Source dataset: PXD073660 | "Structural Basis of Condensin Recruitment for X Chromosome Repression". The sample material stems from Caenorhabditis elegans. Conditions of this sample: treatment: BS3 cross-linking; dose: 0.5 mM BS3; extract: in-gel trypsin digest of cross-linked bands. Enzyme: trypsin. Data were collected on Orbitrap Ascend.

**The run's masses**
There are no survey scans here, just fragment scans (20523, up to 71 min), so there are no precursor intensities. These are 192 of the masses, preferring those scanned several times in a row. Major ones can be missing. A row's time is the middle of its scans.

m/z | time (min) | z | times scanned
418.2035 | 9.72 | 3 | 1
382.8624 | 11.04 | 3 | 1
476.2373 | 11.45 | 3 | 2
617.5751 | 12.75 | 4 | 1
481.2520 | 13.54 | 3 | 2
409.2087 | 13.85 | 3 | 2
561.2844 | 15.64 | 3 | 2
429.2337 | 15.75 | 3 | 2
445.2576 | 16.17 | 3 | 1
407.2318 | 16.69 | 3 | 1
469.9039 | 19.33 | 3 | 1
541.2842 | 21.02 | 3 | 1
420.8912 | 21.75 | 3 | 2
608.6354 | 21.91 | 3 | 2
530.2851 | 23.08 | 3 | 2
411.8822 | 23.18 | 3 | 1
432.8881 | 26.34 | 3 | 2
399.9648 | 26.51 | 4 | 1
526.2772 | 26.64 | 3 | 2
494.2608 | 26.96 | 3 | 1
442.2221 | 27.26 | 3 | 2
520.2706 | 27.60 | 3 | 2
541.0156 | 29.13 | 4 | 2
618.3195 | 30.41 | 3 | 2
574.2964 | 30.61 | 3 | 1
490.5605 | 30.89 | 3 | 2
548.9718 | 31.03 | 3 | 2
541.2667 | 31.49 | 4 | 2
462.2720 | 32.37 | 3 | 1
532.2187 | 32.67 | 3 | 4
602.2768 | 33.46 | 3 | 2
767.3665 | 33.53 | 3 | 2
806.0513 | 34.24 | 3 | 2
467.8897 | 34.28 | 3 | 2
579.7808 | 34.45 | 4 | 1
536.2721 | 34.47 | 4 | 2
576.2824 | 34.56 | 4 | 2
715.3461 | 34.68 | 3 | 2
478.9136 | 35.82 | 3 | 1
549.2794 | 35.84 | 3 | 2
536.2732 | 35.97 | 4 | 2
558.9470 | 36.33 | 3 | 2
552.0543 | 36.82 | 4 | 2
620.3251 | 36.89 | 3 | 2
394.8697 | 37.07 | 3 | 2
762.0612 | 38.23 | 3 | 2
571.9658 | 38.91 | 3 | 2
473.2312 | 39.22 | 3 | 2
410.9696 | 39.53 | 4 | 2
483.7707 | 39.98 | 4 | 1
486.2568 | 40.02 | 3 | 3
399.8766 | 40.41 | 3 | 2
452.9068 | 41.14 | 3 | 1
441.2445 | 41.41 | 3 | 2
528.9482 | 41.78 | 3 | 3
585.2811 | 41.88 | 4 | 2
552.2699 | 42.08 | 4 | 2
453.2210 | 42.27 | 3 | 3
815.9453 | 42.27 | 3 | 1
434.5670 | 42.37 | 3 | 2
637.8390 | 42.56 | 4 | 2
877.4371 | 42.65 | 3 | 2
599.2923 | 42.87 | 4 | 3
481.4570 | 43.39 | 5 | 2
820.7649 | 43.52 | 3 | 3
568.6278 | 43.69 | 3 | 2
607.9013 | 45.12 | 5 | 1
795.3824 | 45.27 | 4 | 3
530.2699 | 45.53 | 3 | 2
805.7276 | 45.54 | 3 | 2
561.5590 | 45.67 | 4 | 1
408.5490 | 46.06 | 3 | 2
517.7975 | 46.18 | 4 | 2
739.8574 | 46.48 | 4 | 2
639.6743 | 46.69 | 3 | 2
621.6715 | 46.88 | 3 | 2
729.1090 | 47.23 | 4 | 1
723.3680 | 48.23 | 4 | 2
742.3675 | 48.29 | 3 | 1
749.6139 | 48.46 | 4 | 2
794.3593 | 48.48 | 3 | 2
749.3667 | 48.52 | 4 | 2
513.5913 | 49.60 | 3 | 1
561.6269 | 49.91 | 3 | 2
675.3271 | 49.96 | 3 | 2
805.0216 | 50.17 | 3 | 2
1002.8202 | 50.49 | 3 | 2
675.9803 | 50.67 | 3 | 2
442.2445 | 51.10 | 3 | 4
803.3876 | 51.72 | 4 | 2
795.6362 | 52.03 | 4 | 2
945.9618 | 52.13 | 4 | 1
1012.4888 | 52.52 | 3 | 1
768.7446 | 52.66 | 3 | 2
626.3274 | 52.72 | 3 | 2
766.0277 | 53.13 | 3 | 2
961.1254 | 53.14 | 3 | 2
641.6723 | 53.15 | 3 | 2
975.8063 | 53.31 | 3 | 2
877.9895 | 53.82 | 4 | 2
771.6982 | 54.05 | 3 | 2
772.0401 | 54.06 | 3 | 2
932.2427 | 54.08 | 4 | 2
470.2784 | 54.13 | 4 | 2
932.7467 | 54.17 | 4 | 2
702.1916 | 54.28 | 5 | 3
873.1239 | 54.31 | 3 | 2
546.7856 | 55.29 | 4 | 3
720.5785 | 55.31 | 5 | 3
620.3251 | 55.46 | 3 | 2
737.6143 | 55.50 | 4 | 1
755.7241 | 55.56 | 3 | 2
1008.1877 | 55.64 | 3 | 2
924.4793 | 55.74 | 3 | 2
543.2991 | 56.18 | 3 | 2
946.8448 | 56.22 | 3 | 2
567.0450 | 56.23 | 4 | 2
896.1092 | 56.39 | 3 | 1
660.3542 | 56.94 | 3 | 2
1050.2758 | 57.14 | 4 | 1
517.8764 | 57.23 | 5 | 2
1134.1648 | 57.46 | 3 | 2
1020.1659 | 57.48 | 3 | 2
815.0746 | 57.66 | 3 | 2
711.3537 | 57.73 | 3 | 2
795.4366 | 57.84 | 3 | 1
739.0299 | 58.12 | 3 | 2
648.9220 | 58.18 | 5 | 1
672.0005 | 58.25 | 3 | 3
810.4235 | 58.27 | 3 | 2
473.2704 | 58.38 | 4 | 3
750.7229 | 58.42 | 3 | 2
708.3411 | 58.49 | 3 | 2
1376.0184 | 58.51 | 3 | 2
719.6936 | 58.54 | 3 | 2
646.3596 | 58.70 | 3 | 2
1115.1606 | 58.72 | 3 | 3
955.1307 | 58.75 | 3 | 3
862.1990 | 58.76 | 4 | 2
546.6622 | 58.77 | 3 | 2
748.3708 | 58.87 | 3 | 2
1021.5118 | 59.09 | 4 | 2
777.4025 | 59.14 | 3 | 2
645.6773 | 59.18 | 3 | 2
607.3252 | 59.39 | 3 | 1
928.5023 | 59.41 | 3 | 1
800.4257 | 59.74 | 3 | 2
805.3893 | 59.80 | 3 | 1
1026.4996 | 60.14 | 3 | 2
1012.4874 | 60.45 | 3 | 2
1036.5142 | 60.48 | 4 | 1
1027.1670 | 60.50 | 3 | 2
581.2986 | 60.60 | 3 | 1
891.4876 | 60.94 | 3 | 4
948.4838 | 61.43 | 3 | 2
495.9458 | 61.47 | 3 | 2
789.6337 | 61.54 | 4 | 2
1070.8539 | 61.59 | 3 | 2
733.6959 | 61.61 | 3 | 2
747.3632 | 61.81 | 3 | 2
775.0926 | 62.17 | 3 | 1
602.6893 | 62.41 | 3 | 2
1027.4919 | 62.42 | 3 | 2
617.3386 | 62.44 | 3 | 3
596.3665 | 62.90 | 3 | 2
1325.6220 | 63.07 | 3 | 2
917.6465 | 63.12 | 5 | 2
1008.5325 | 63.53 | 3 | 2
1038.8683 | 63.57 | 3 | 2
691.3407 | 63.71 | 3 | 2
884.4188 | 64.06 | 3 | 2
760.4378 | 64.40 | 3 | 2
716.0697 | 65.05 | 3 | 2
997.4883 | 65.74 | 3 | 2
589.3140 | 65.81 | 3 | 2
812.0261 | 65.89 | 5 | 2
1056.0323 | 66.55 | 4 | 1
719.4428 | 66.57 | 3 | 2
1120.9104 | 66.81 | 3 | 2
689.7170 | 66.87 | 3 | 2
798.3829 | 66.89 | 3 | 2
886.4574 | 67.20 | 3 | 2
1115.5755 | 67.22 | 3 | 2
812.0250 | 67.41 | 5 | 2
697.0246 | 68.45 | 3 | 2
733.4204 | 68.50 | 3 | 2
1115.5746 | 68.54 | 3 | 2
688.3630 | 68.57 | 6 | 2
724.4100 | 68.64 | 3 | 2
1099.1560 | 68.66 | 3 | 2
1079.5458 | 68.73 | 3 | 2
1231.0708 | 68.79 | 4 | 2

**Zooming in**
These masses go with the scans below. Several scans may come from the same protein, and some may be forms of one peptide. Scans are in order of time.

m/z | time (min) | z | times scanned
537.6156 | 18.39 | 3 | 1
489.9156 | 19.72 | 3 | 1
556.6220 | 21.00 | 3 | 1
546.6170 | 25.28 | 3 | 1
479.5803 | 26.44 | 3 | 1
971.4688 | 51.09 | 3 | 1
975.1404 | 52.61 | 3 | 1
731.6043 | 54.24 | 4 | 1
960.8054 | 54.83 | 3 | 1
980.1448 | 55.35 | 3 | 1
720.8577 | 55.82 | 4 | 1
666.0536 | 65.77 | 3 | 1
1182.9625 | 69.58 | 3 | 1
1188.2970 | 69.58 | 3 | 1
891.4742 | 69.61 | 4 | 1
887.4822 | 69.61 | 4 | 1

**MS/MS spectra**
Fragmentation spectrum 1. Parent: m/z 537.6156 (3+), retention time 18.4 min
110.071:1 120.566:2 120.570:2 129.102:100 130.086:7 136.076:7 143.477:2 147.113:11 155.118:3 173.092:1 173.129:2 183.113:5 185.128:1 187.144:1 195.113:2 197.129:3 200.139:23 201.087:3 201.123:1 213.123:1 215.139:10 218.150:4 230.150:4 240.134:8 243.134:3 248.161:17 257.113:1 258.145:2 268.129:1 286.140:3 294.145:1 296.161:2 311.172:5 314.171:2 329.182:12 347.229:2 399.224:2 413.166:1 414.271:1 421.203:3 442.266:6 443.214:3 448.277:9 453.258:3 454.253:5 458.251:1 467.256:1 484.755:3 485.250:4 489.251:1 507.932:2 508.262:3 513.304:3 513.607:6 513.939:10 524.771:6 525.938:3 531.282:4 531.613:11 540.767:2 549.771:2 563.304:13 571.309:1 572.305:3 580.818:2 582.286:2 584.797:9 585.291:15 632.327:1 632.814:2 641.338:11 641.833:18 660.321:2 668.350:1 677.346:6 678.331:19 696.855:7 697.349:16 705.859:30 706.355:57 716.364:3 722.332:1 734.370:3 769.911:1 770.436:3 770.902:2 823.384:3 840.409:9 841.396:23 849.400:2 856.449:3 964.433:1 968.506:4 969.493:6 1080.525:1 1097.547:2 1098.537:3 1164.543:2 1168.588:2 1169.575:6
Call: AKEIAEKYN(deam)DTVTK (high, 99%)
From: Mitotic chromosome and X-chromosome-associated protein mix-1 (mix-1, Q09591)
Fragment ions: y1-H2O = 129.102 | y1-NH3 = 130.086 | imm. Y = 136.076 | y1 = 147.113 | internal AE-CO = 173.092 | internal TV-CO = 173.129 | b2-NH3 = 183.113 | internal IA = 185.128 | b2 = 200.139 | internal AE = 201.087 | internal TV = 201.123 | b4-NH3²⁺ = 213.123 | internal EI-CO = 215.139 | y2-H2O = 230.150 | internal KE-H2O = 240.134 | internal EI = 243.134 | y2 = 248.161 | internal KE = 258.145 | internal EIA-H2O = 296.161 | b3-H2O = 311.172 | internal EIA = 314.171 | b3 = 329.182 | y3 = 347.229 | a4 = 414.271 | y7²⁺ = 421.203 | b4 = 442.266 | internal EIAE = 443.214 | y4 = 448.277 | b8-H2O²⁺ = 458.251 | b8²⁺ = 467.256 | y8²⁺ = 485.250 | b5 = 513.304 | y13³⁺ = 513.939 | b9²⁺ = 524.771 | parent-H2O³⁺ = 531.613 | y9-H2O²⁺ = 540.767 | y9²⁺ = 549.771 | y5 = 563.304 | b10²⁺ = 582.286 | y10²⁺ = 585.291 | b11²⁺ = 632.814 | y11²⁺ = 641.833 | y6-H2O = 660.321 | y6 = 678.331 | y12-H2O²⁺ = 697.349 | y12²⁺ = 706.355 | b7 = 770.436 | y7-H2O = 823.384 | y7 = 841.396 | y8 = 969.493 | y9-H2O = 1080.525 | y9 = 1098.537 | y10 = 1169.575

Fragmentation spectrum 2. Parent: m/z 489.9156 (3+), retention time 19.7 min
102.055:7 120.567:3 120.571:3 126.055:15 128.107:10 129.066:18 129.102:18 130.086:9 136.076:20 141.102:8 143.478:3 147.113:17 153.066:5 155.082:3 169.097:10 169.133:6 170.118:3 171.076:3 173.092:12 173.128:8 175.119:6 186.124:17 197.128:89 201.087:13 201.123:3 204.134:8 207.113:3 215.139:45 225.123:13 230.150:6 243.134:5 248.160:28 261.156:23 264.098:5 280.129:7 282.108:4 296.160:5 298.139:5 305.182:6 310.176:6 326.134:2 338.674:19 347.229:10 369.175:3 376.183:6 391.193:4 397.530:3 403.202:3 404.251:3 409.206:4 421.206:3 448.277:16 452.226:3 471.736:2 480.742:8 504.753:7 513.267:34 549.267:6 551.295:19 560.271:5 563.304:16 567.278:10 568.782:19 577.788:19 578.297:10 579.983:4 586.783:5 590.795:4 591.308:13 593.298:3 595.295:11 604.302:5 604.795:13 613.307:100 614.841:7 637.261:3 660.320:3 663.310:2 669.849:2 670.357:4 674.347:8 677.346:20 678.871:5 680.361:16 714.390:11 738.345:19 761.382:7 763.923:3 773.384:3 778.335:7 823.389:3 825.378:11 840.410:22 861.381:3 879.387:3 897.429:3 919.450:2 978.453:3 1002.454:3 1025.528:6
Relative to scan 1, this peptide measures about 143.10 Da lighter. Shared peaks include that scan's y1, y2, y3, y4 and y5.
Call: EIAEK(cam)YNDTVTK (medium, 75%)
From: Mitotic chromosome and X-chromosome-associated protein mix-1 (mix-1, Q09591), if the peptide is right
Fragment ions: a1 = 102.055 | y1-H2O = 129.102 | y1-NH3 = 130.086 | imm. Y = 136.076 | y1 = 147.113 | internal AE-CO = 173.092 | internal TV-CO = 173.128 | internal AE = 201.087 | internal TV = 201.123 | a2 = 215.139 | b2-H2O = 225.123 | y2-H2O = 230.150 | b2 = 243.134 | y2 = 248.160 | b3-H2O = 296.160 | y3 = 347.229 | y10³⁺ = 409.206 | y4 = 448.277 | y8-NH3²⁺ = 504.753 | y8²⁺ = 513.267 | internal AEK(cam)Y = 549.267 | y5 = 563.304 | y9-H2O²⁺ = 568.782 | y9²⁺ = 577.788 | y10-H2O²⁺ = 604.302 | y10-NH3²⁺ = 604.795 | y10²⁺ = 613.307 | y6-NH3 = 660.320 | y11²⁺ = 669.849 | y11²⁺ isotope = 670.357 | y6 = 677.346 | b6-H2O = 773.384 | y7-NH3 = 823.389 | y7 = 840.410 | b8-H2O = 1002.454 | y8 = 1025.528

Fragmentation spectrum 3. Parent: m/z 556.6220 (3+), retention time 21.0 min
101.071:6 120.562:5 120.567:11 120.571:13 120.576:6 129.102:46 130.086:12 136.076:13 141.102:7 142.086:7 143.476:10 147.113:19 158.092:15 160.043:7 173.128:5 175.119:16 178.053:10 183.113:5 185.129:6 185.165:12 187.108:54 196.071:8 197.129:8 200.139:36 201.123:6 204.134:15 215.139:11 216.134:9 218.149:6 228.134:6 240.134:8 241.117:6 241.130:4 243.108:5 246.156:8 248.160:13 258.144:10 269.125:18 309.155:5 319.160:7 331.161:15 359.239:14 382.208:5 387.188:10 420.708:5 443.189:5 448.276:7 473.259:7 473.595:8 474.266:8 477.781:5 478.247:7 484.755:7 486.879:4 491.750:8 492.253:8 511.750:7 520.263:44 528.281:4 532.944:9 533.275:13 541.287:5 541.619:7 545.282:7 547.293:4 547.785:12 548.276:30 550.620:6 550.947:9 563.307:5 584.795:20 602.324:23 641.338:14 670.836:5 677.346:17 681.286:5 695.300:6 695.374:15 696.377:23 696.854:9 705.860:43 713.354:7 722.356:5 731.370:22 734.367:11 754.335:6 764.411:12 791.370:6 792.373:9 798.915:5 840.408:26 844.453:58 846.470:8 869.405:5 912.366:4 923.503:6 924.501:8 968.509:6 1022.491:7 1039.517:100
Relative to scan 1, this peptide measures about 57.02 Da heavier. Recurring here: scan 1's y1, y2, y4 and y5. Moved by the same mass, divided by the ion's charge: scan 1's y13³⁺ to 532.944.
Call: AK(cm)EIAEKYNDTVTK (medium, 75%)
From: Mitotic chromosome and X-chromosome-associated protein mix-1 (mix-1, Q09591), if the peptide is right
Fragment ions: b2-H2O²⁺ = 120.571 | y1-H2O = 129.102 | y1-NH3 = 130.086 | imm. Y = 136.076 | y1 = 147.113 | b2-H2O = 240.134 | b2-NH3 = 241.117 | y2 = 248.160 | b2 = 258.144 | b3 = 387.188 | y7²⁺ = 420.708 | y4 = 448.276 | y8²⁺ = 484.755 | y13³⁺ = 532.944 | y13³⁺ isotope = 533.275 | parent-H2O³⁺ = 550.620 | parent-NH3³⁺ = 550.947 | y5 = 563.307 | y10²⁺ = 584.795 | y11²⁺ = 641.338 | y6 = 677.346 | y12-H2O²⁺ = 696.854 | y12²⁺ = 705.860 | y13²⁺ = 798.915 | y7 = 840.408 | y8 = 968.509

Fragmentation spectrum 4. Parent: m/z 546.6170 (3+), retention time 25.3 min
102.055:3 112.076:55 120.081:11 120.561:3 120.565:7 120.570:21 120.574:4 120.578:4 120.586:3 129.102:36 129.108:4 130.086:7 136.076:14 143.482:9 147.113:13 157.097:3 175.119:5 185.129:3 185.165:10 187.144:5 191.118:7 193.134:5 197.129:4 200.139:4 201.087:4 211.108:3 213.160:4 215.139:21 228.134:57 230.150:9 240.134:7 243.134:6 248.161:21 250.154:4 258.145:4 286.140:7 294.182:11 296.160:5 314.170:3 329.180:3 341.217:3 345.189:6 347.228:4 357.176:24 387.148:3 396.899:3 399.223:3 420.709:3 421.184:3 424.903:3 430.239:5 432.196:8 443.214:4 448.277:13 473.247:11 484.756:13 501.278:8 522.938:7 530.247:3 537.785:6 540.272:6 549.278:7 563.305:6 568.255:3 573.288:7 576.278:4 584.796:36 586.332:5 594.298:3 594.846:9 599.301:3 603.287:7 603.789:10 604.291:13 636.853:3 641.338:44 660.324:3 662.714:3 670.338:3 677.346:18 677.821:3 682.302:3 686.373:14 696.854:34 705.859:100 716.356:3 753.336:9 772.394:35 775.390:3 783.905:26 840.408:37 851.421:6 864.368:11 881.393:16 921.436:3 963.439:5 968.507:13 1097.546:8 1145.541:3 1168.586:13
Relative to scan 1, the neutral mass is about 27.00 Da heavier. Recurring here: scan 1's y1, y2, y3, y4 and y5. Shifted by that mass, divided by the ion's charge: scan 1's y13³⁺ to 522.938.
Call: AK(fo)EIAEKYNDTVTK (fairly high, 90%)
From: Mitotic chromosome and X-chromosome-associated protein mix-1 (mix-1, Q09591)
Fragment ions: imm. E = 102.055 | y1-H2O = 129.102 | y1-NH3 = 130.086 | imm. Y = 136.076 | y1 = 147.113 | internal IA = 185.129 | a2 = 200.139 | internal AE = 201.087 | b2-NH3 = 211.108 | internal EI-CO = 215.139 | b2 = 228.134 | y2-H2O = 230.150 | internal EK-H2O = 240.134 | internal EI = 243.134 | y2 = 248.161 | internal EK = 258.145 | internal K(fo)E = 286.140 | internal EIA-H2O = 296.160 | internal EIA = 314.170 | a3 = 329.180 | y3 = 347.228 | b3 = 357.176 | internal K(fo)EI = 399.223 | y7²⁺ = 420.709 | internal EIAE = 443.214 | y4 = 448.277 | y8²⁺ = 484.756 | y13³⁺ = 522.938 | y9-H2O²⁺ = 540.272 | y9²⁺ = 549.278 | y5 = 563.305 | y10-NH3²⁺ = 576.278 | y10²⁺ = 584.796 | y11²⁺ = 641.338 | y6-NH3 = 660.324 | b6 = 670.338 | y6 = 677.346 | y12-H2O²⁺ = 696.854 | y12²⁺ = 705.859 | y13-NH3²⁺ = 775.390 | y13²⁺ = 783.905 | y7 = 840.408 | y8 = 968.507 | y9 = 1097.546 | y10 = 1168.586

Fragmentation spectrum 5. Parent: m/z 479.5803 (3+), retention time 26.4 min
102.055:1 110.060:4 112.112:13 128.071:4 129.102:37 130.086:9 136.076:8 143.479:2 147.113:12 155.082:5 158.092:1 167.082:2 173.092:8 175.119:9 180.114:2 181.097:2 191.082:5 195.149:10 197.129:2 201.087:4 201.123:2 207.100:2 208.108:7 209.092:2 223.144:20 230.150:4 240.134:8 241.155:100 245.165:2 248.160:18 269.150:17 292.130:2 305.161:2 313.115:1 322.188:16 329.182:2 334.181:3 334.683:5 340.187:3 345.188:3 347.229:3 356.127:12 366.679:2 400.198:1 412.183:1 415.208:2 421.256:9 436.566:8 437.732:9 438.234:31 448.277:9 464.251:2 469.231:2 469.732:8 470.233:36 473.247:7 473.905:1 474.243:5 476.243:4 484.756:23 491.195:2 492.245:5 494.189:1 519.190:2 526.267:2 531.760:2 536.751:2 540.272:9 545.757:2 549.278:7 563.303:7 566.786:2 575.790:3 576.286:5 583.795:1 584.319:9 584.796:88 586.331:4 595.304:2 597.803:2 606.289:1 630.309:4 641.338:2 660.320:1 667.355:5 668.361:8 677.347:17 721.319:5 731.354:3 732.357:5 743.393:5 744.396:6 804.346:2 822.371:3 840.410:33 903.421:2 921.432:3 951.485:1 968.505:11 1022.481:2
Relative to scan 1, this peptide measures about 174.11 Da lighter. The peaks in common include scan 1's y1, y2, y3, y4 and y5. Moved by the same mass, divided by the ion's charge: scan 1's b11²⁺ to 545.757 (b9²⁺ here).
Call: (+26)-EIAEKYNDTVTK (fairly high, 90%)
From: Mitotic chromosome and X-chromosome-associated protein mix-1 (mix-1, Q09591)
Fragment ions: imm. E = 102.055 | a1 = 128.071 | y1-H2O = 129.102 | y1-NH3 = 130.086 | imm. Y = 136.076 | y1 = 147.113 | internal AE-CO = 173.092 | internal AE = 201.087 | internal TV = 201.123 | y2-H2O = 230.150 | a2 = 241.155 | y2 = 248.160 | b2 = 269.150 | internal AEK = 329.182 | b3 = 340.187 | y3 = 347.229 | y4 = 448.277 | b4 = 469.231 | parent-NH3³⁺ = 473.905 | y8-NH3²⁺ = 476.243 | y8²⁺ = 484.756 | internal AEKY = 492.245 | internal YNDT = 494.189 | b9-H2O²⁺ = 536.751 | y9-H2O²⁺ = 540.272 | b9²⁺ = 545.757 | y9²⁺ = 549.278 | y5 = 563.303 | y10-H2O²⁺ = 575.790 | y10-NH3²⁺ = 576.286 | y10²⁺ = 584.796 | y11²⁺ = 641.338 | y6-NH3 = 660.320 | y6 = 677.347 | y7 = 840.410 | y8-NH3 = 951.485 | y8 = 968.505

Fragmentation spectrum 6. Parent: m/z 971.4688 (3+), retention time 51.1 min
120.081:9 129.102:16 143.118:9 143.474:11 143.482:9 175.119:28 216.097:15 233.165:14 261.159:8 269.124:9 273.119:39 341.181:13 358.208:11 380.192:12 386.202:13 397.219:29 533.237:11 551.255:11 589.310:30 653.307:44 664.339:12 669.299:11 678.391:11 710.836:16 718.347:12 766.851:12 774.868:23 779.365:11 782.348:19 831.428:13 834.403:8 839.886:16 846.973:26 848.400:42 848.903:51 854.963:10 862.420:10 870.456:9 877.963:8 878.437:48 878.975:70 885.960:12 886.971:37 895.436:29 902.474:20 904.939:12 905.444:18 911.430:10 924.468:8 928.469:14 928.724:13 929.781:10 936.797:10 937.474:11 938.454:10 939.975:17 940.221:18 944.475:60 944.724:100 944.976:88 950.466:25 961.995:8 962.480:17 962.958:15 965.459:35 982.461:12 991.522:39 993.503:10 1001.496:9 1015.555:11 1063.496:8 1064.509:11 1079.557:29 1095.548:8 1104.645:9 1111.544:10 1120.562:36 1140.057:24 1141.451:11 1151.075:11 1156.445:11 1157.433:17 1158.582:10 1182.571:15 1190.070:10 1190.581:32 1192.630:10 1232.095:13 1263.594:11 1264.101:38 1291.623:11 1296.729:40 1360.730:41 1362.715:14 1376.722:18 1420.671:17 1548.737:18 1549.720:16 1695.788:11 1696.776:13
Call: TNGIM(ox)TGGYNDPGNKPALIALEPM(diox)YAR (fairly high, 85%)
From: Mitotic chromosome and X-chromosome-associated protein mix-1 (mix-1, Q09591)
Fragment ions: y1 = 175.119 | b2 = 216.097 | internal PGN = 269.124 | b3 = 273.119 | a4 = 358.208 | b4 = 386.202 | internal PGNK = 397.219 | b5 = 533.237 | y5 = 669.299 | y16-H2O²⁺ = 877.963 | y16²⁺ = 886.971 | y7 = 911.430 | y17²⁺ = 944.475 | y17²⁺ isotope = 944.976 | parent-H2O³⁺ = 965.459 | y8 = 982.461 | y9 = 1095.548 | y20²⁺ = 1111.544 | y21²⁺ = 1140.057 | y22²⁺ = 1190.581 | y23-CH4SO²⁺ = 1232.095 | y23²⁺ = 1264.101 | y12 = 1376.722

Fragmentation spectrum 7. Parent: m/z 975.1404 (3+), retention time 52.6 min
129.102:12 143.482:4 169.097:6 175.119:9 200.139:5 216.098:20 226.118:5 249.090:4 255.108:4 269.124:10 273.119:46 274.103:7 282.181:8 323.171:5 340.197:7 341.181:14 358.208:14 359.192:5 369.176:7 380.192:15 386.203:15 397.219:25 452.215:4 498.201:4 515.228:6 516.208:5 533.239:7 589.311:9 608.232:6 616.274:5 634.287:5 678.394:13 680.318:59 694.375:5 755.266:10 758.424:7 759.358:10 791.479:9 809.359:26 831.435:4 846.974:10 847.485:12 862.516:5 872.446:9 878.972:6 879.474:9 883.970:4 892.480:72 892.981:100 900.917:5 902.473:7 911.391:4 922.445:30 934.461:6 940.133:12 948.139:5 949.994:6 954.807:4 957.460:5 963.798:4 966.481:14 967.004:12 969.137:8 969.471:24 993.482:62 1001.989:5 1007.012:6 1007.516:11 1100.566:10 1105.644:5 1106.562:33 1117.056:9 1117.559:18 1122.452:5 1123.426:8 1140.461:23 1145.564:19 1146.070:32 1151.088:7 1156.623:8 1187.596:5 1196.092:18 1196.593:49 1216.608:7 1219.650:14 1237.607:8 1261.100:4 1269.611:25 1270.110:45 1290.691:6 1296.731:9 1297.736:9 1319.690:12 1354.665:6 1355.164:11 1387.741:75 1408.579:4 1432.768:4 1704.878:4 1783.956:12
Call: unknown

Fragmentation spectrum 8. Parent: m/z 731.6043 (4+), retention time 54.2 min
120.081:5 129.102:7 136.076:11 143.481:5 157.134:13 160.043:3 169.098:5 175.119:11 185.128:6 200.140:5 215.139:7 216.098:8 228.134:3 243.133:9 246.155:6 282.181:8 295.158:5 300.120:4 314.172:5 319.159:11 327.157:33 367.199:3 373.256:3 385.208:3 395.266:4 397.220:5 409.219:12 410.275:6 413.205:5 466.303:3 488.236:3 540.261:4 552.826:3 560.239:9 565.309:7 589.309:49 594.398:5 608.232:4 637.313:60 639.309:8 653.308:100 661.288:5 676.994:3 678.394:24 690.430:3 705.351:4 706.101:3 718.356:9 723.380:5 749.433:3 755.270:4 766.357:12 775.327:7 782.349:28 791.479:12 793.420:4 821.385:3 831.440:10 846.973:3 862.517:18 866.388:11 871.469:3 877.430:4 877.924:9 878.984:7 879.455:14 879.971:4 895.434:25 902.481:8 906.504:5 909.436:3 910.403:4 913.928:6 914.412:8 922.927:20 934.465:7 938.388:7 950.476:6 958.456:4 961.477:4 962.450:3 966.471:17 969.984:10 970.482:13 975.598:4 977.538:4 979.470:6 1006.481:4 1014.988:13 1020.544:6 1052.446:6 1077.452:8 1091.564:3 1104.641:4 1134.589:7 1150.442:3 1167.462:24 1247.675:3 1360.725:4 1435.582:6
Call: no peptide assigned

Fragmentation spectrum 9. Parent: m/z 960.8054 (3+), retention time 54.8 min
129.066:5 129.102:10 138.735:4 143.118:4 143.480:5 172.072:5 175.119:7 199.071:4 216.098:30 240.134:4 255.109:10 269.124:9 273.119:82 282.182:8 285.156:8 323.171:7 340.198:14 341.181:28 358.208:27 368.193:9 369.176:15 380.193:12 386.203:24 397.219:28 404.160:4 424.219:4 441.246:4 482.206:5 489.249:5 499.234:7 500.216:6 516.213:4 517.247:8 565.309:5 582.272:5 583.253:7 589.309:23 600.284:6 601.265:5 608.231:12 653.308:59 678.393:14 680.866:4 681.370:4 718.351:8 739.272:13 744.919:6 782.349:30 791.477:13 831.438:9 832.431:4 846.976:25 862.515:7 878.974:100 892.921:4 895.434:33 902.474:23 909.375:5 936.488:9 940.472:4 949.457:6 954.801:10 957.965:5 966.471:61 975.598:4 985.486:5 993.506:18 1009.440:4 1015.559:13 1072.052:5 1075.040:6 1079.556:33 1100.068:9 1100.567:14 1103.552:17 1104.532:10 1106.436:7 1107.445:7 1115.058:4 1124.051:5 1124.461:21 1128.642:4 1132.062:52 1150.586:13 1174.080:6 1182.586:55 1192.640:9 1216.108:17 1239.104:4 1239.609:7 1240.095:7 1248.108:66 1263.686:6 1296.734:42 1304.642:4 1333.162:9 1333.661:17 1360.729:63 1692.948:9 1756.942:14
Against scan 6, the neutral mass is about 31.99 Da lighter. Shared peaks include scan 6's b2, b3, b4 and y1. Moved by the same mass, divided by the ion's charge: scan 6's y23²⁺ to 1248.108.
Call: TNGIMTGGYNDPGNKPALIALEPM(ox)YAR (high, 99%)
From: Mitotic chromosome and X-chromosome-associated protein mix-1 (mix-1, Q09591)
Fragment ions: internal NG = 172.072 | y1 = 175.119 | b2-NH3 = 199.071 | b2 = 216.098 | b3-H2O = 255.109 | internal PGN = 269.124 | b3 = 273.119 | internal PAL = 282.182 | internal NGI = 285.156 | internal NKP = 340.198 | a4 = 358.208 | b4-H2O = 368.193 | b4-NH3 = 369.176 | b4 = 386.203 | internal PGNK = 397.219 | a5 = 489.249 | b5-H2O = 499.234 | b5-NH3 = 500.216 | b5 = 517.247 | internal PGNKPA = 565.309 | y5-CH4SO = 589.309 | b6-H2O = 600.284 | b6-NH3 = 601.265 | y5 = 653.308 | y12²⁺ = 680.866 | y12²⁺ isotope = 681.370 | y6-CH4SO = 718.351 | y13²⁺ = 744.919 | y6 = 782.349 | y7-CH4SO = 831.438 | y16-CH4SO²⁺ = 846.976 | y16²⁺ = 878.974 | b18-NH3²⁺ = 892.921 | y7 = 895.434 | y8-CH4SO = 902.474 | y17²⁺ = 936.488 | parent-H2O³⁺ = 954.801 | b19²⁺ = 957.965 | y8 = 966.471 | b10 = 1009.440 | y9-CH4SO = 1015.559 | y19²⁺ = 1075.040 | y9 = 1079.556 | y21-CH4SO²⁺ = 1100.068 | y21-CH4SO²⁺ isotope = 1100.567 | y20²⁺ = 1103.552 | b11-NH3 = 1107.445 | b11 = 1124.461 | y10-CH4SO = 1128.642 | y21²⁺ = 1132.062 | y22-CH4SO²⁺ = 1150.586 | y22-NH3²⁺ = 1174.080 | y22²⁺ = 1182.586 | y10 = 1192.640 | y23-CH4SO²⁺ = 1216.108 | y23-H2O²⁺ = 1239.104 | y23-H2O²⁺ isotope = 1239.609 | y23²⁺ = 1248.108 | y11 = 1263.686 | y12-CH4SO = 1296.734 | y24²⁺ = 1304.642 | y25²⁺ = 1333.162 | y25²⁺ isotope = 1333.661 | y12 = 1360.729 | y16-CH4SO = 1692.948 | y16 = 1756.942

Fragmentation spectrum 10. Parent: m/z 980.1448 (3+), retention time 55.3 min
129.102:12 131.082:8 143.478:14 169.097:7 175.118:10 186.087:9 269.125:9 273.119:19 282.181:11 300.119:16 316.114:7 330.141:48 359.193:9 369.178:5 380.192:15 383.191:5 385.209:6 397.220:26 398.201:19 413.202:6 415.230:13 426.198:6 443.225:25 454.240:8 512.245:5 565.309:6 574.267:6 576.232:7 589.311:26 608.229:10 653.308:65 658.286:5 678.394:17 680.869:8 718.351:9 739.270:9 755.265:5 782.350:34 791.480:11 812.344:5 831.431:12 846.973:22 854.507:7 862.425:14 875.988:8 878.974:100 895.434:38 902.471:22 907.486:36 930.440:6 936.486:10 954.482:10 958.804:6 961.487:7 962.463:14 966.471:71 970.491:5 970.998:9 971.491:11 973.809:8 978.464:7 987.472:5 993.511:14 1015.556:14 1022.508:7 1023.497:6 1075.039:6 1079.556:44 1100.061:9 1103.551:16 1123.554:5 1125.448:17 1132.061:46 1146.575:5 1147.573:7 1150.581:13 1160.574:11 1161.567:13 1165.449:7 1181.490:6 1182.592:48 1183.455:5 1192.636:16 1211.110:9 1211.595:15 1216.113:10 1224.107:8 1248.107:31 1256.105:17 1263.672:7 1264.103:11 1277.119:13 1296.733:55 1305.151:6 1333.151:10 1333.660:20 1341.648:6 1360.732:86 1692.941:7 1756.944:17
Call: unknown

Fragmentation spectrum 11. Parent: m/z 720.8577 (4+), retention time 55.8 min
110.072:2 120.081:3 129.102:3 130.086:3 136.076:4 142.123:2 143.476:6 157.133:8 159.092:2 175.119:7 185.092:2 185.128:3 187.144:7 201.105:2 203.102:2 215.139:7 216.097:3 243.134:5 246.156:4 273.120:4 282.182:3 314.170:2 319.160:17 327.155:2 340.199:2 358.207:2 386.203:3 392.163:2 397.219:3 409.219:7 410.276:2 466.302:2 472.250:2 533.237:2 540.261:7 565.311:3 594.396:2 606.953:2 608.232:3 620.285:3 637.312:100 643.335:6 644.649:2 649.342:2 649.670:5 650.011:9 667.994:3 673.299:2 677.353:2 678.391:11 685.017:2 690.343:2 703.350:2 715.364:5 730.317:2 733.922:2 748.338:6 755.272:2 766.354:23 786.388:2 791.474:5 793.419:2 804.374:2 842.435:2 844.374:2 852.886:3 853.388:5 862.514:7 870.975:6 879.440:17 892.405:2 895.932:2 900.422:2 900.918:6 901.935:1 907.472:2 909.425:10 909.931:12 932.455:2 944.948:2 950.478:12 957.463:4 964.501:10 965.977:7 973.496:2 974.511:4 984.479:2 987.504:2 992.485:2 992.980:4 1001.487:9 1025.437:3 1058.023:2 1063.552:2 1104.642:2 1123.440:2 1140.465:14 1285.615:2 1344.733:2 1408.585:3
Same neutral mass as scan 9, in a different charge state. A modification may sit on another residue here, which would move the fragments between the two sites. Shared peaks include scan 9's b2, b3, b4 and y1.
Call: TNGIM(ox)TGGYNDPGNKPALIALEPMYAR (high, 99%)
From: Mitotic chromosome and X-chromosome-associated protein mix-1 (mix-1, Q09591)
Fragment ions: imm. Y = 136.076 | internal AL-CO = 157.133 | y1 = 175.119 | internal AL = 185.128 | internal LE-CO = 215.139 | b2 = 216.097 | internal LE = 243.134 | y2 = 246.156 | b3 = 273.120 | internal PAL = 282.182 | internal ALE = 314.170 | y5²⁺ = 319.160 | internal NKP = 340.199 | a4 = 358.207 | b4 = 386.203 | internal PMY = 392.163 | internal PGNK = 397.219 | y3 = 409.219 | internal KPAL = 410.276 | internal PALIA = 466.302 | b5 = 533.237 | y4 = 540.261 | internal PGNKPA = 565.311 | y5-NH3 = 620.285 | y5 = 637.312 | b7-H2O = 673.299 | b8-H2O = 730.317 | b8 = 748.338 | y6 = 766.354 | b17-NH3²⁺ = 844.374 | b17²⁺ = 852.886 | b17²⁺ isotope = 853.388 | y16²⁺ = 870.975 | y7 = 879.440 | b18-H2O²⁺ = 900.422 | b18-NH3²⁺ = 900.918 | b18²⁺ = 909.425 | b18²⁺ isotope = 909.931 | y8-H2O = 932.455 | y8 = 950.478 | b19-NH3²⁺ = 957.463 | b19²⁺ = 965.977 | b20-H2O²⁺ = 992.485 | b20-NH3²⁺ = 992.980 | b20²⁺ = 1001.487 | b10 = 1025.437 | b21²⁺ = 1058.023 | y9 = 1063.552 | b11-NH3 = 1123.440 | b11 = 1140.465 | y12 = 1344.733 | b14 = 1408.585

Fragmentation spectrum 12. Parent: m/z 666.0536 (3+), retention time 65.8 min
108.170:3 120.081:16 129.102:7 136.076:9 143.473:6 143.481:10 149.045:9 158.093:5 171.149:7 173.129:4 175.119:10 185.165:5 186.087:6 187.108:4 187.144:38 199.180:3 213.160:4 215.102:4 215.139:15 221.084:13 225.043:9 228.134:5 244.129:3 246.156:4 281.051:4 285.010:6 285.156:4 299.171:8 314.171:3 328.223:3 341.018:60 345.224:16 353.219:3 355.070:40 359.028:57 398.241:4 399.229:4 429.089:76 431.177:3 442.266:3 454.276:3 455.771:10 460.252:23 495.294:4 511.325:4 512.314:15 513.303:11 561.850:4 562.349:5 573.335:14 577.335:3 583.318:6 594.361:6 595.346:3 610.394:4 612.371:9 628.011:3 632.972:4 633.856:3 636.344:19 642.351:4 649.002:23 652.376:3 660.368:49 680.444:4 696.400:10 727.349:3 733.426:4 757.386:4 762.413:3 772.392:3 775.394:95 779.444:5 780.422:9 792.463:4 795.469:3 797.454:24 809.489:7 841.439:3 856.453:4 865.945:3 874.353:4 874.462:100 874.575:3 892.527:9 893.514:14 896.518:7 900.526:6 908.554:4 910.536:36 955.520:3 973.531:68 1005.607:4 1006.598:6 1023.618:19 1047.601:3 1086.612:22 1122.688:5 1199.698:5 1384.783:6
Call: TILNAVGQILVVDSLDVAR (high, 99%)
From: Mitotic chromosome and X-chromosome-associated protein mix-1 (mix-1, Q09591)
Fragment ions: y1-NH3 = 158.093 | y1 = 175.119 | internal LV-CO = 185.165 | internal NA = 186.087 | internal VD-CO = 187.108 | a2 = 187.144 | internal LV = 213.160 | internal VD = 215.102 | b2 = 215.139 | internal LN = 228.134 | y2 = 246.156 | internal NAV = 285.156 | internal LNA = 299.171 | internal VVD = 314.171 | b3 = 328.223 | y3 = 345.224 | internal LNAV = 398.241 | internal DSLD = 431.177 | b4 = 442.266 | y4 = 460.252 | b5-H2O = 495.294 | b5 = 513.303 | y5 = 573.335 | b6-H2O = 594.361 | b6-NH3 = 595.346 | b6 = 612.371 | y6-H2O = 642.351 | y6 = 660.368 | y14-H2O²⁺ = 733.426 | y7-H2O = 757.386 | y7 = 775.394 | b8-H2O = 779.444 | b8-NH3 = 780.422 | b8 = 797.454 | y8-H2O = 856.453 | y8 = 874.462 | b9-H2O = 892.527 | b9-NH3 = 893.514 | b9 = 910.536 | y9-H2O = 955.520 | y9 = 973.531 | b10-H2O = 1005.607 | b10-NH3 = 1006.598 | b10 = 1023.618 | y10 = 1086.612 | b11 = 1122.688 | y11 = 1199.698 | y13 = 1384.783

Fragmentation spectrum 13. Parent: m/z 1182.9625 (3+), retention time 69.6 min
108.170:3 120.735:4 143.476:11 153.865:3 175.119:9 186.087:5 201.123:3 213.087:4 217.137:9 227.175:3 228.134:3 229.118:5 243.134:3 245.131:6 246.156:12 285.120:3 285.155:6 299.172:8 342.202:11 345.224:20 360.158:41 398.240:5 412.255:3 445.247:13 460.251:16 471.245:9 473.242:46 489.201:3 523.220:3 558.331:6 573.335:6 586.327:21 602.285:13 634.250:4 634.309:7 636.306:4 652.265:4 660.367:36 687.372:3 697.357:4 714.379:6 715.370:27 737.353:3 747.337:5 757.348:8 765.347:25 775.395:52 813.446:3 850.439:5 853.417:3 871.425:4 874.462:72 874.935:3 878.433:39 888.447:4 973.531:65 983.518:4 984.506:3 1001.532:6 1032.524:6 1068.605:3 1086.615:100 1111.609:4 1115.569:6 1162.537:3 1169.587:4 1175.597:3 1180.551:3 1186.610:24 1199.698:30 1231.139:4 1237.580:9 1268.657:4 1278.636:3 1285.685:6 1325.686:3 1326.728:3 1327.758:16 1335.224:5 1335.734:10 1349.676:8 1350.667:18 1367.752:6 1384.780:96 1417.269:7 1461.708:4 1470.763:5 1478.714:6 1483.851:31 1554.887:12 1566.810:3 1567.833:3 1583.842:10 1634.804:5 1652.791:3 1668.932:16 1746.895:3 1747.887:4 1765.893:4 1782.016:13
Relative to scan 12, this peptide measures about 1550.73 Da heavier. Recurring here: that scan's y5, y6, y7, y8, y9, y10, y11 and y13.
Call: MIDLIEYPDFISNTILNAVGQILVVDSLDVAR (high, 99%)
From: Mitotic chromosome and X-chromosome-associated protein mix-1 (mix-1, Q09591)
Fragment ions: y1 = 175.119 | internal NA = 186.087 | internal IS = 201.123 | internal PD = 213.087 | a2 = 217.137 | internal LI = 227.175 | internal LN = 228.134 | internal ID = 229.118 | internal IE = 243.134 | b2 = 245.131 | y2 = 246.156 | internal NAV = 285.155 | internal LNA = 299.172 | internal IDL = 342.202 | y3 = 345.224 | b3 = 360.158 | internal LNAV = 398.240 | internal ILNA = 412.255 | a4 = 445.247 | y4 = 460.251 | internal DLIE = 471.245 | b4 = 473.242 | internal YPDF = 523.220 | a5 = 558.331 | y5 = 573.335 | b5 = 586.327 | y6 = 660.367 | a6 = 687.372 | b6-H2O = 697.357 | b6 = 715.370 | y7 = 775.395 | a7 = 850.439 | y8 = 874.462 | b7 = 878.433 | y9 = 973.531 | y10-H2O = 1068.605 | y10 = 1086.615 | y11 = 1199.698 | b10 = 1237.580 | y12 = 1327.758 | y25²⁺ = 1335.224 | y25²⁺ isotope = 1335.734 | b11 = 1350.667 | y13-NH3 = 1367.752 | y13 = 1384.780 | y14 = 1483.851 | y15 = 1554.887 | b14 = 1652.791 | y16 = 1668.932 | y17 = 1782.016

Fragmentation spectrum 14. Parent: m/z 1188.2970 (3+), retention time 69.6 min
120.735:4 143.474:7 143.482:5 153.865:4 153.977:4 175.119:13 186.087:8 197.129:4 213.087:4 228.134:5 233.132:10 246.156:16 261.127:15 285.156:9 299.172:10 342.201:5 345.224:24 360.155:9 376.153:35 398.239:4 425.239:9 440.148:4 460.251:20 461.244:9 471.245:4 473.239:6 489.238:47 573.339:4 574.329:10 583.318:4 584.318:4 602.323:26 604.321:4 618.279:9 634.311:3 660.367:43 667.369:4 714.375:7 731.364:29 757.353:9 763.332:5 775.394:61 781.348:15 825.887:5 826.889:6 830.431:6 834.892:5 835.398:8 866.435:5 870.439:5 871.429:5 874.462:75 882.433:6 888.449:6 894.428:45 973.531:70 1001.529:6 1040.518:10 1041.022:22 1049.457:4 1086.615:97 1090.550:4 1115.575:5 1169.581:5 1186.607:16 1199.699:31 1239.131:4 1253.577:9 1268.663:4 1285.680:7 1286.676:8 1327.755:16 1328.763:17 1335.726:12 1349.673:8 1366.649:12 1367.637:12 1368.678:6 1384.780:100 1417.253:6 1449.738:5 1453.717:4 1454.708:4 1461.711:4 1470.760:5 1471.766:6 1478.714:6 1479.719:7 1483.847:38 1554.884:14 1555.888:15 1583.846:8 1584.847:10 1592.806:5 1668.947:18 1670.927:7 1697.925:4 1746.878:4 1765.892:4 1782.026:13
Compared with scan 13, this peptide measures about 16.00 Da heavier. Shared peaks include that scan's y9, y10, y11, y12, y13, y14, y15 and y17. Shifted by that mass: scan 13's b3 to 376.153, b4 to 489.238, b5 to 602.323, b6 to 731.364, b7 to 894.428.
Call: M(ox)IDLIEYPDFISNTILNAVGQILVVDSLDVAR (high, 99%)
From: Mitotic chromosome and X-chromosome-associated protein mix-1 (mix-1, Q09591)
Fragment ions: y1 = 175.119 | internal NA = 186.087 | b2-CH4SO = 197.129 | internal PD = 213.087 | internal LN = 228.134 | a2 = 233.132 | y2 = 246.156 | b2 = 261.127 | internal NAV = 285.156 | internal LNA = 299.172 | internal IDL = 342.201 | y3 = 345.224 | internal PDF = 360.155 | b3 = 376.153 | internal LNAV = 398.239 | b4-CH4SO = 425.239 | y4 = 460.251 | a4 = 461.244 | internal DLIE = 471.245 | internal PDFI = 473.239 | b4 = 489.238 | y5 = 573.339 | a5 = 574.329 | b5 = 602.323 | y6 = 660.367 | b6-CH4SO = 667.369 | b6 = 731.364 | y7 = 775.394 | b7-CH4SO = 830.431 | a7 = 866.435 | y8 = 874.462 | b7 = 894.428 | y9 = 973.531 | y10 = 1086.615 | y11 = 1199.699 | b10 = 1253.577 | y12 = 1327.755 | y12 isotope = 1328.763 | b11 = 1366.649 | y13 = 1384.780 | y14 = 1483.847 | y15 = 1554.884 | y15 isotope = 1555.888 | y17 = 1782.026

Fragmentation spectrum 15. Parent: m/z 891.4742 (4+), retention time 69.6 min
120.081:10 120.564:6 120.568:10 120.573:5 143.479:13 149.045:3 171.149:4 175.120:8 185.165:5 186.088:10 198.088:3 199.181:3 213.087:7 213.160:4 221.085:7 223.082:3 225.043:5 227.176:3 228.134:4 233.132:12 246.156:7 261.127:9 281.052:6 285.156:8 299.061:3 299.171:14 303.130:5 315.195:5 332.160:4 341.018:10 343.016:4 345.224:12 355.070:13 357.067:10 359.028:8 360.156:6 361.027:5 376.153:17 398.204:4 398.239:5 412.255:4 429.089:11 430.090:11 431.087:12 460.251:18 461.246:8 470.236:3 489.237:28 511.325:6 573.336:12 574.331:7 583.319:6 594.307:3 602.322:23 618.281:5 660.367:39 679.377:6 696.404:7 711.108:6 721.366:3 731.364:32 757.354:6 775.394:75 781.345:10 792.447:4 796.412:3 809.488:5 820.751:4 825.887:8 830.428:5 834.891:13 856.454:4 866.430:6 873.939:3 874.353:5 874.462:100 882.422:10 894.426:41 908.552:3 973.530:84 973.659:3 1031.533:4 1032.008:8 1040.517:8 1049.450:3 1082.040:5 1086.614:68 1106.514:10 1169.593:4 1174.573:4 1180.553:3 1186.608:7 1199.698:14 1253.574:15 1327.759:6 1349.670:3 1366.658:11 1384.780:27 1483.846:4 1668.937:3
Same neutral mass as scan 14, in a different charge state and at about the same time. The peaks in common include scan 14's y7, y8, y9, y10, y11, y12, y13 and y14.
Call: M(ox)IDLIEYPDFISNTILNAVGQILVVDSLDVAR (high, 99%)
From: Mitotic chromosome and X-chromosome-associated protein mix-1 (mix-1, Q09591)
Fragment ions: imm. F = 120.081 | y1 = 175.120 | internal LV-CO = 185.165 | internal NA = 186.088 | internal LI-CO = 199.181 | internal PD = 213.087 | internal LV = 213.160 | internal LI = 227.176 | internal LN = 228.134 | a2 = 233.132 | y2 = 246.156 | b2 = 261.127 | internal NAV = 285.156 | internal LNA = 299.171 | internal SNT = 303.130 | y3 = 345.224 | internal PDF = 360.156 | b3 = 376.153 | internal LNAV = 398.239 | internal ILNA = 412.255 | y4 = 460.251 | a4 = 461.246 | b4 = 489.237 | y5 = 573.336 | b5 = 602.322 | y6 = 660.367 | b6 = 731.364 | y7 = 775.394 | b7-CH4SO = 830.428 | y8-H2O = 856.454 | a7 = 866.430 | y8 = 874.462 | b7 = 894.426 | y9 = 973.530 | y10 = 1086.614 | b9 = 1106.514 | y11 = 1199.698 | b10 = 1253.574 | y12 = 1327.759 | b11 = 1366.658 | y13 = 1384.780 | y14 = 1483.846 | y16 = 1668.937

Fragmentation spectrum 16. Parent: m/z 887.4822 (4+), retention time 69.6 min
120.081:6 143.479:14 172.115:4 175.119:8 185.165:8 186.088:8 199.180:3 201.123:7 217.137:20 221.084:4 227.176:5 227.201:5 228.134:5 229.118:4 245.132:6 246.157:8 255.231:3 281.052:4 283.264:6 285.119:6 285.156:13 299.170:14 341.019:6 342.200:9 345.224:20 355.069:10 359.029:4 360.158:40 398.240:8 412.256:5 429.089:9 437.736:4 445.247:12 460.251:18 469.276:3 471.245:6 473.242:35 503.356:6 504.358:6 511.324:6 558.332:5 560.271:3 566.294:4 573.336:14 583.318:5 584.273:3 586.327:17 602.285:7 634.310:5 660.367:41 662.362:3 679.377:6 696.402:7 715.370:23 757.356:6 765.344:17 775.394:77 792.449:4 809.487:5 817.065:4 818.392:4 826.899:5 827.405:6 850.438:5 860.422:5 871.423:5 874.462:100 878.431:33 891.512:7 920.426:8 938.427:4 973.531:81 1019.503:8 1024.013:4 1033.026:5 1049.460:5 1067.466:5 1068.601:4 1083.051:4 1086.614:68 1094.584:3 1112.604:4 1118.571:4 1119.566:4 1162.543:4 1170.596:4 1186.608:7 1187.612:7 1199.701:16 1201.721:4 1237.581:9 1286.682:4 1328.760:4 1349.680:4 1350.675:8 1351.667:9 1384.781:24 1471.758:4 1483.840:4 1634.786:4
Same neutral mass as scan 13, in a different charge state and at about the same time. Recurring here: scan 13's y6, y7, y8, y9, y10, y11, y13 and y14.
Call: MIDLIEYPDFISNTILNAVGQILVVDSLDVAR (fairly high, 90%)
From: Mitotic chromosome and X-chromosome-associated protein mix-1 (mix-1, Q09591)
Fragment ions: imm. F = 120.081 | y1 = 175.119 | internal NA = 186.088 | internal LI-CO = 199.180 | internal IS = 201.123 | a2 = 217.137 | internal LI = 227.176 | internal LN = 228.134 | internal ID = 229.118 | b2 = 245.132 | y2 = 246.157 | internal NAV = 285.156 | internal LNA = 299.170 | internal IDL = 342.200 | y3 = 345.224 | b3 = 360.158 | internal LNAV = 398.240 | internal ILNA = 412.256 | y8²⁺ = 437.736 | a4 = 445.247 | y4 = 460.251 | internal DLIE = 471.245 | b4 = 473.242 | a5 = 558.332 | internal PDFIS = 560.271 | y5 = 573.336 | b5 = 586.327 | y6 = 660.367 | b6 = 715.370 | y7 = 775.394 | a7 = 850.438 | b7-H2O = 860.422 | y8 = 874.462 | b7 = 878.431 | y17²⁺ = 891.512 | y9 = 973.531 | y10-H2O = 1068.601 | y10 = 1086.614 | y11 = 1199.701 | b10 = 1237.581 | b11 = 1350.675 | b11 isotope = 1351.667 | y13 = 1384.781 | y14 = 1483.840 | b14-H2O = 1634.786

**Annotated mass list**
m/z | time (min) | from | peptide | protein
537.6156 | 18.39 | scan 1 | AKEIAEKYN(deam)DTVTK | mix-1
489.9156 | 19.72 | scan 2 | EIAEK(cam)YNDTVTK (uncertain) | mix-1, if the peptide is right
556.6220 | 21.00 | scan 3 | AK(cm)EIAEKYNDTVTK (uncertain) | mix-1, if the peptide is right
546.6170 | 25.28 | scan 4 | AK(fo)EIAEKYNDTVTK | mix-1
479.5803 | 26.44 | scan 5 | (+26)-EIAEKYNDTVTK | mix-1
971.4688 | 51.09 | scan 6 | TNGIM(ox)TGGYNDPGNKPALIALEPM(diox)YAR | mix-1
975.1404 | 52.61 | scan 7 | unlabelled | -
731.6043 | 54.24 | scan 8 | unlabelled | -
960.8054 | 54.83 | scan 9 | TNGIMTGGYNDPGNKPALIALEPM(ox)YAR | mix-1
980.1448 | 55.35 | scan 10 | unlabelled | -
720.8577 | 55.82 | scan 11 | TNGIM(ox)TGGYNDPGNKPALIALEPMYAR | mix-1
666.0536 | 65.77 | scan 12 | TILNAVGQILVVDSLDVAR | mix-1
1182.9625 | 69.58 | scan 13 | MIDLIEYPDFISNTILNAVGQILVVDSLDVAR | mix-1
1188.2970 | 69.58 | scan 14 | M(ox)IDLIEYPDFISNTILNAVGQILVVDSLDVAR | mix-1
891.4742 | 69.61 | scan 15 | M(ox)IDLIEYPDFISNTILNAVGQILVVDSLDVAR | mix-1
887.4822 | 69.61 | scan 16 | MIDLIEYPDFISNTILNAVGQILVVDSLDVAR | mix-1

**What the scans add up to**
- Scans 1, 4, 5, 6, 9, 11, 12, 13, 14, 15 and 16: 5 peptides of Mitotic chromosome and X-chromosome-associated protein mix-1 (mix-1, Q09591). These scans cover residues 606-651 and 673-699 of its 1244 residues. Scans 2 and 3 may belong here too.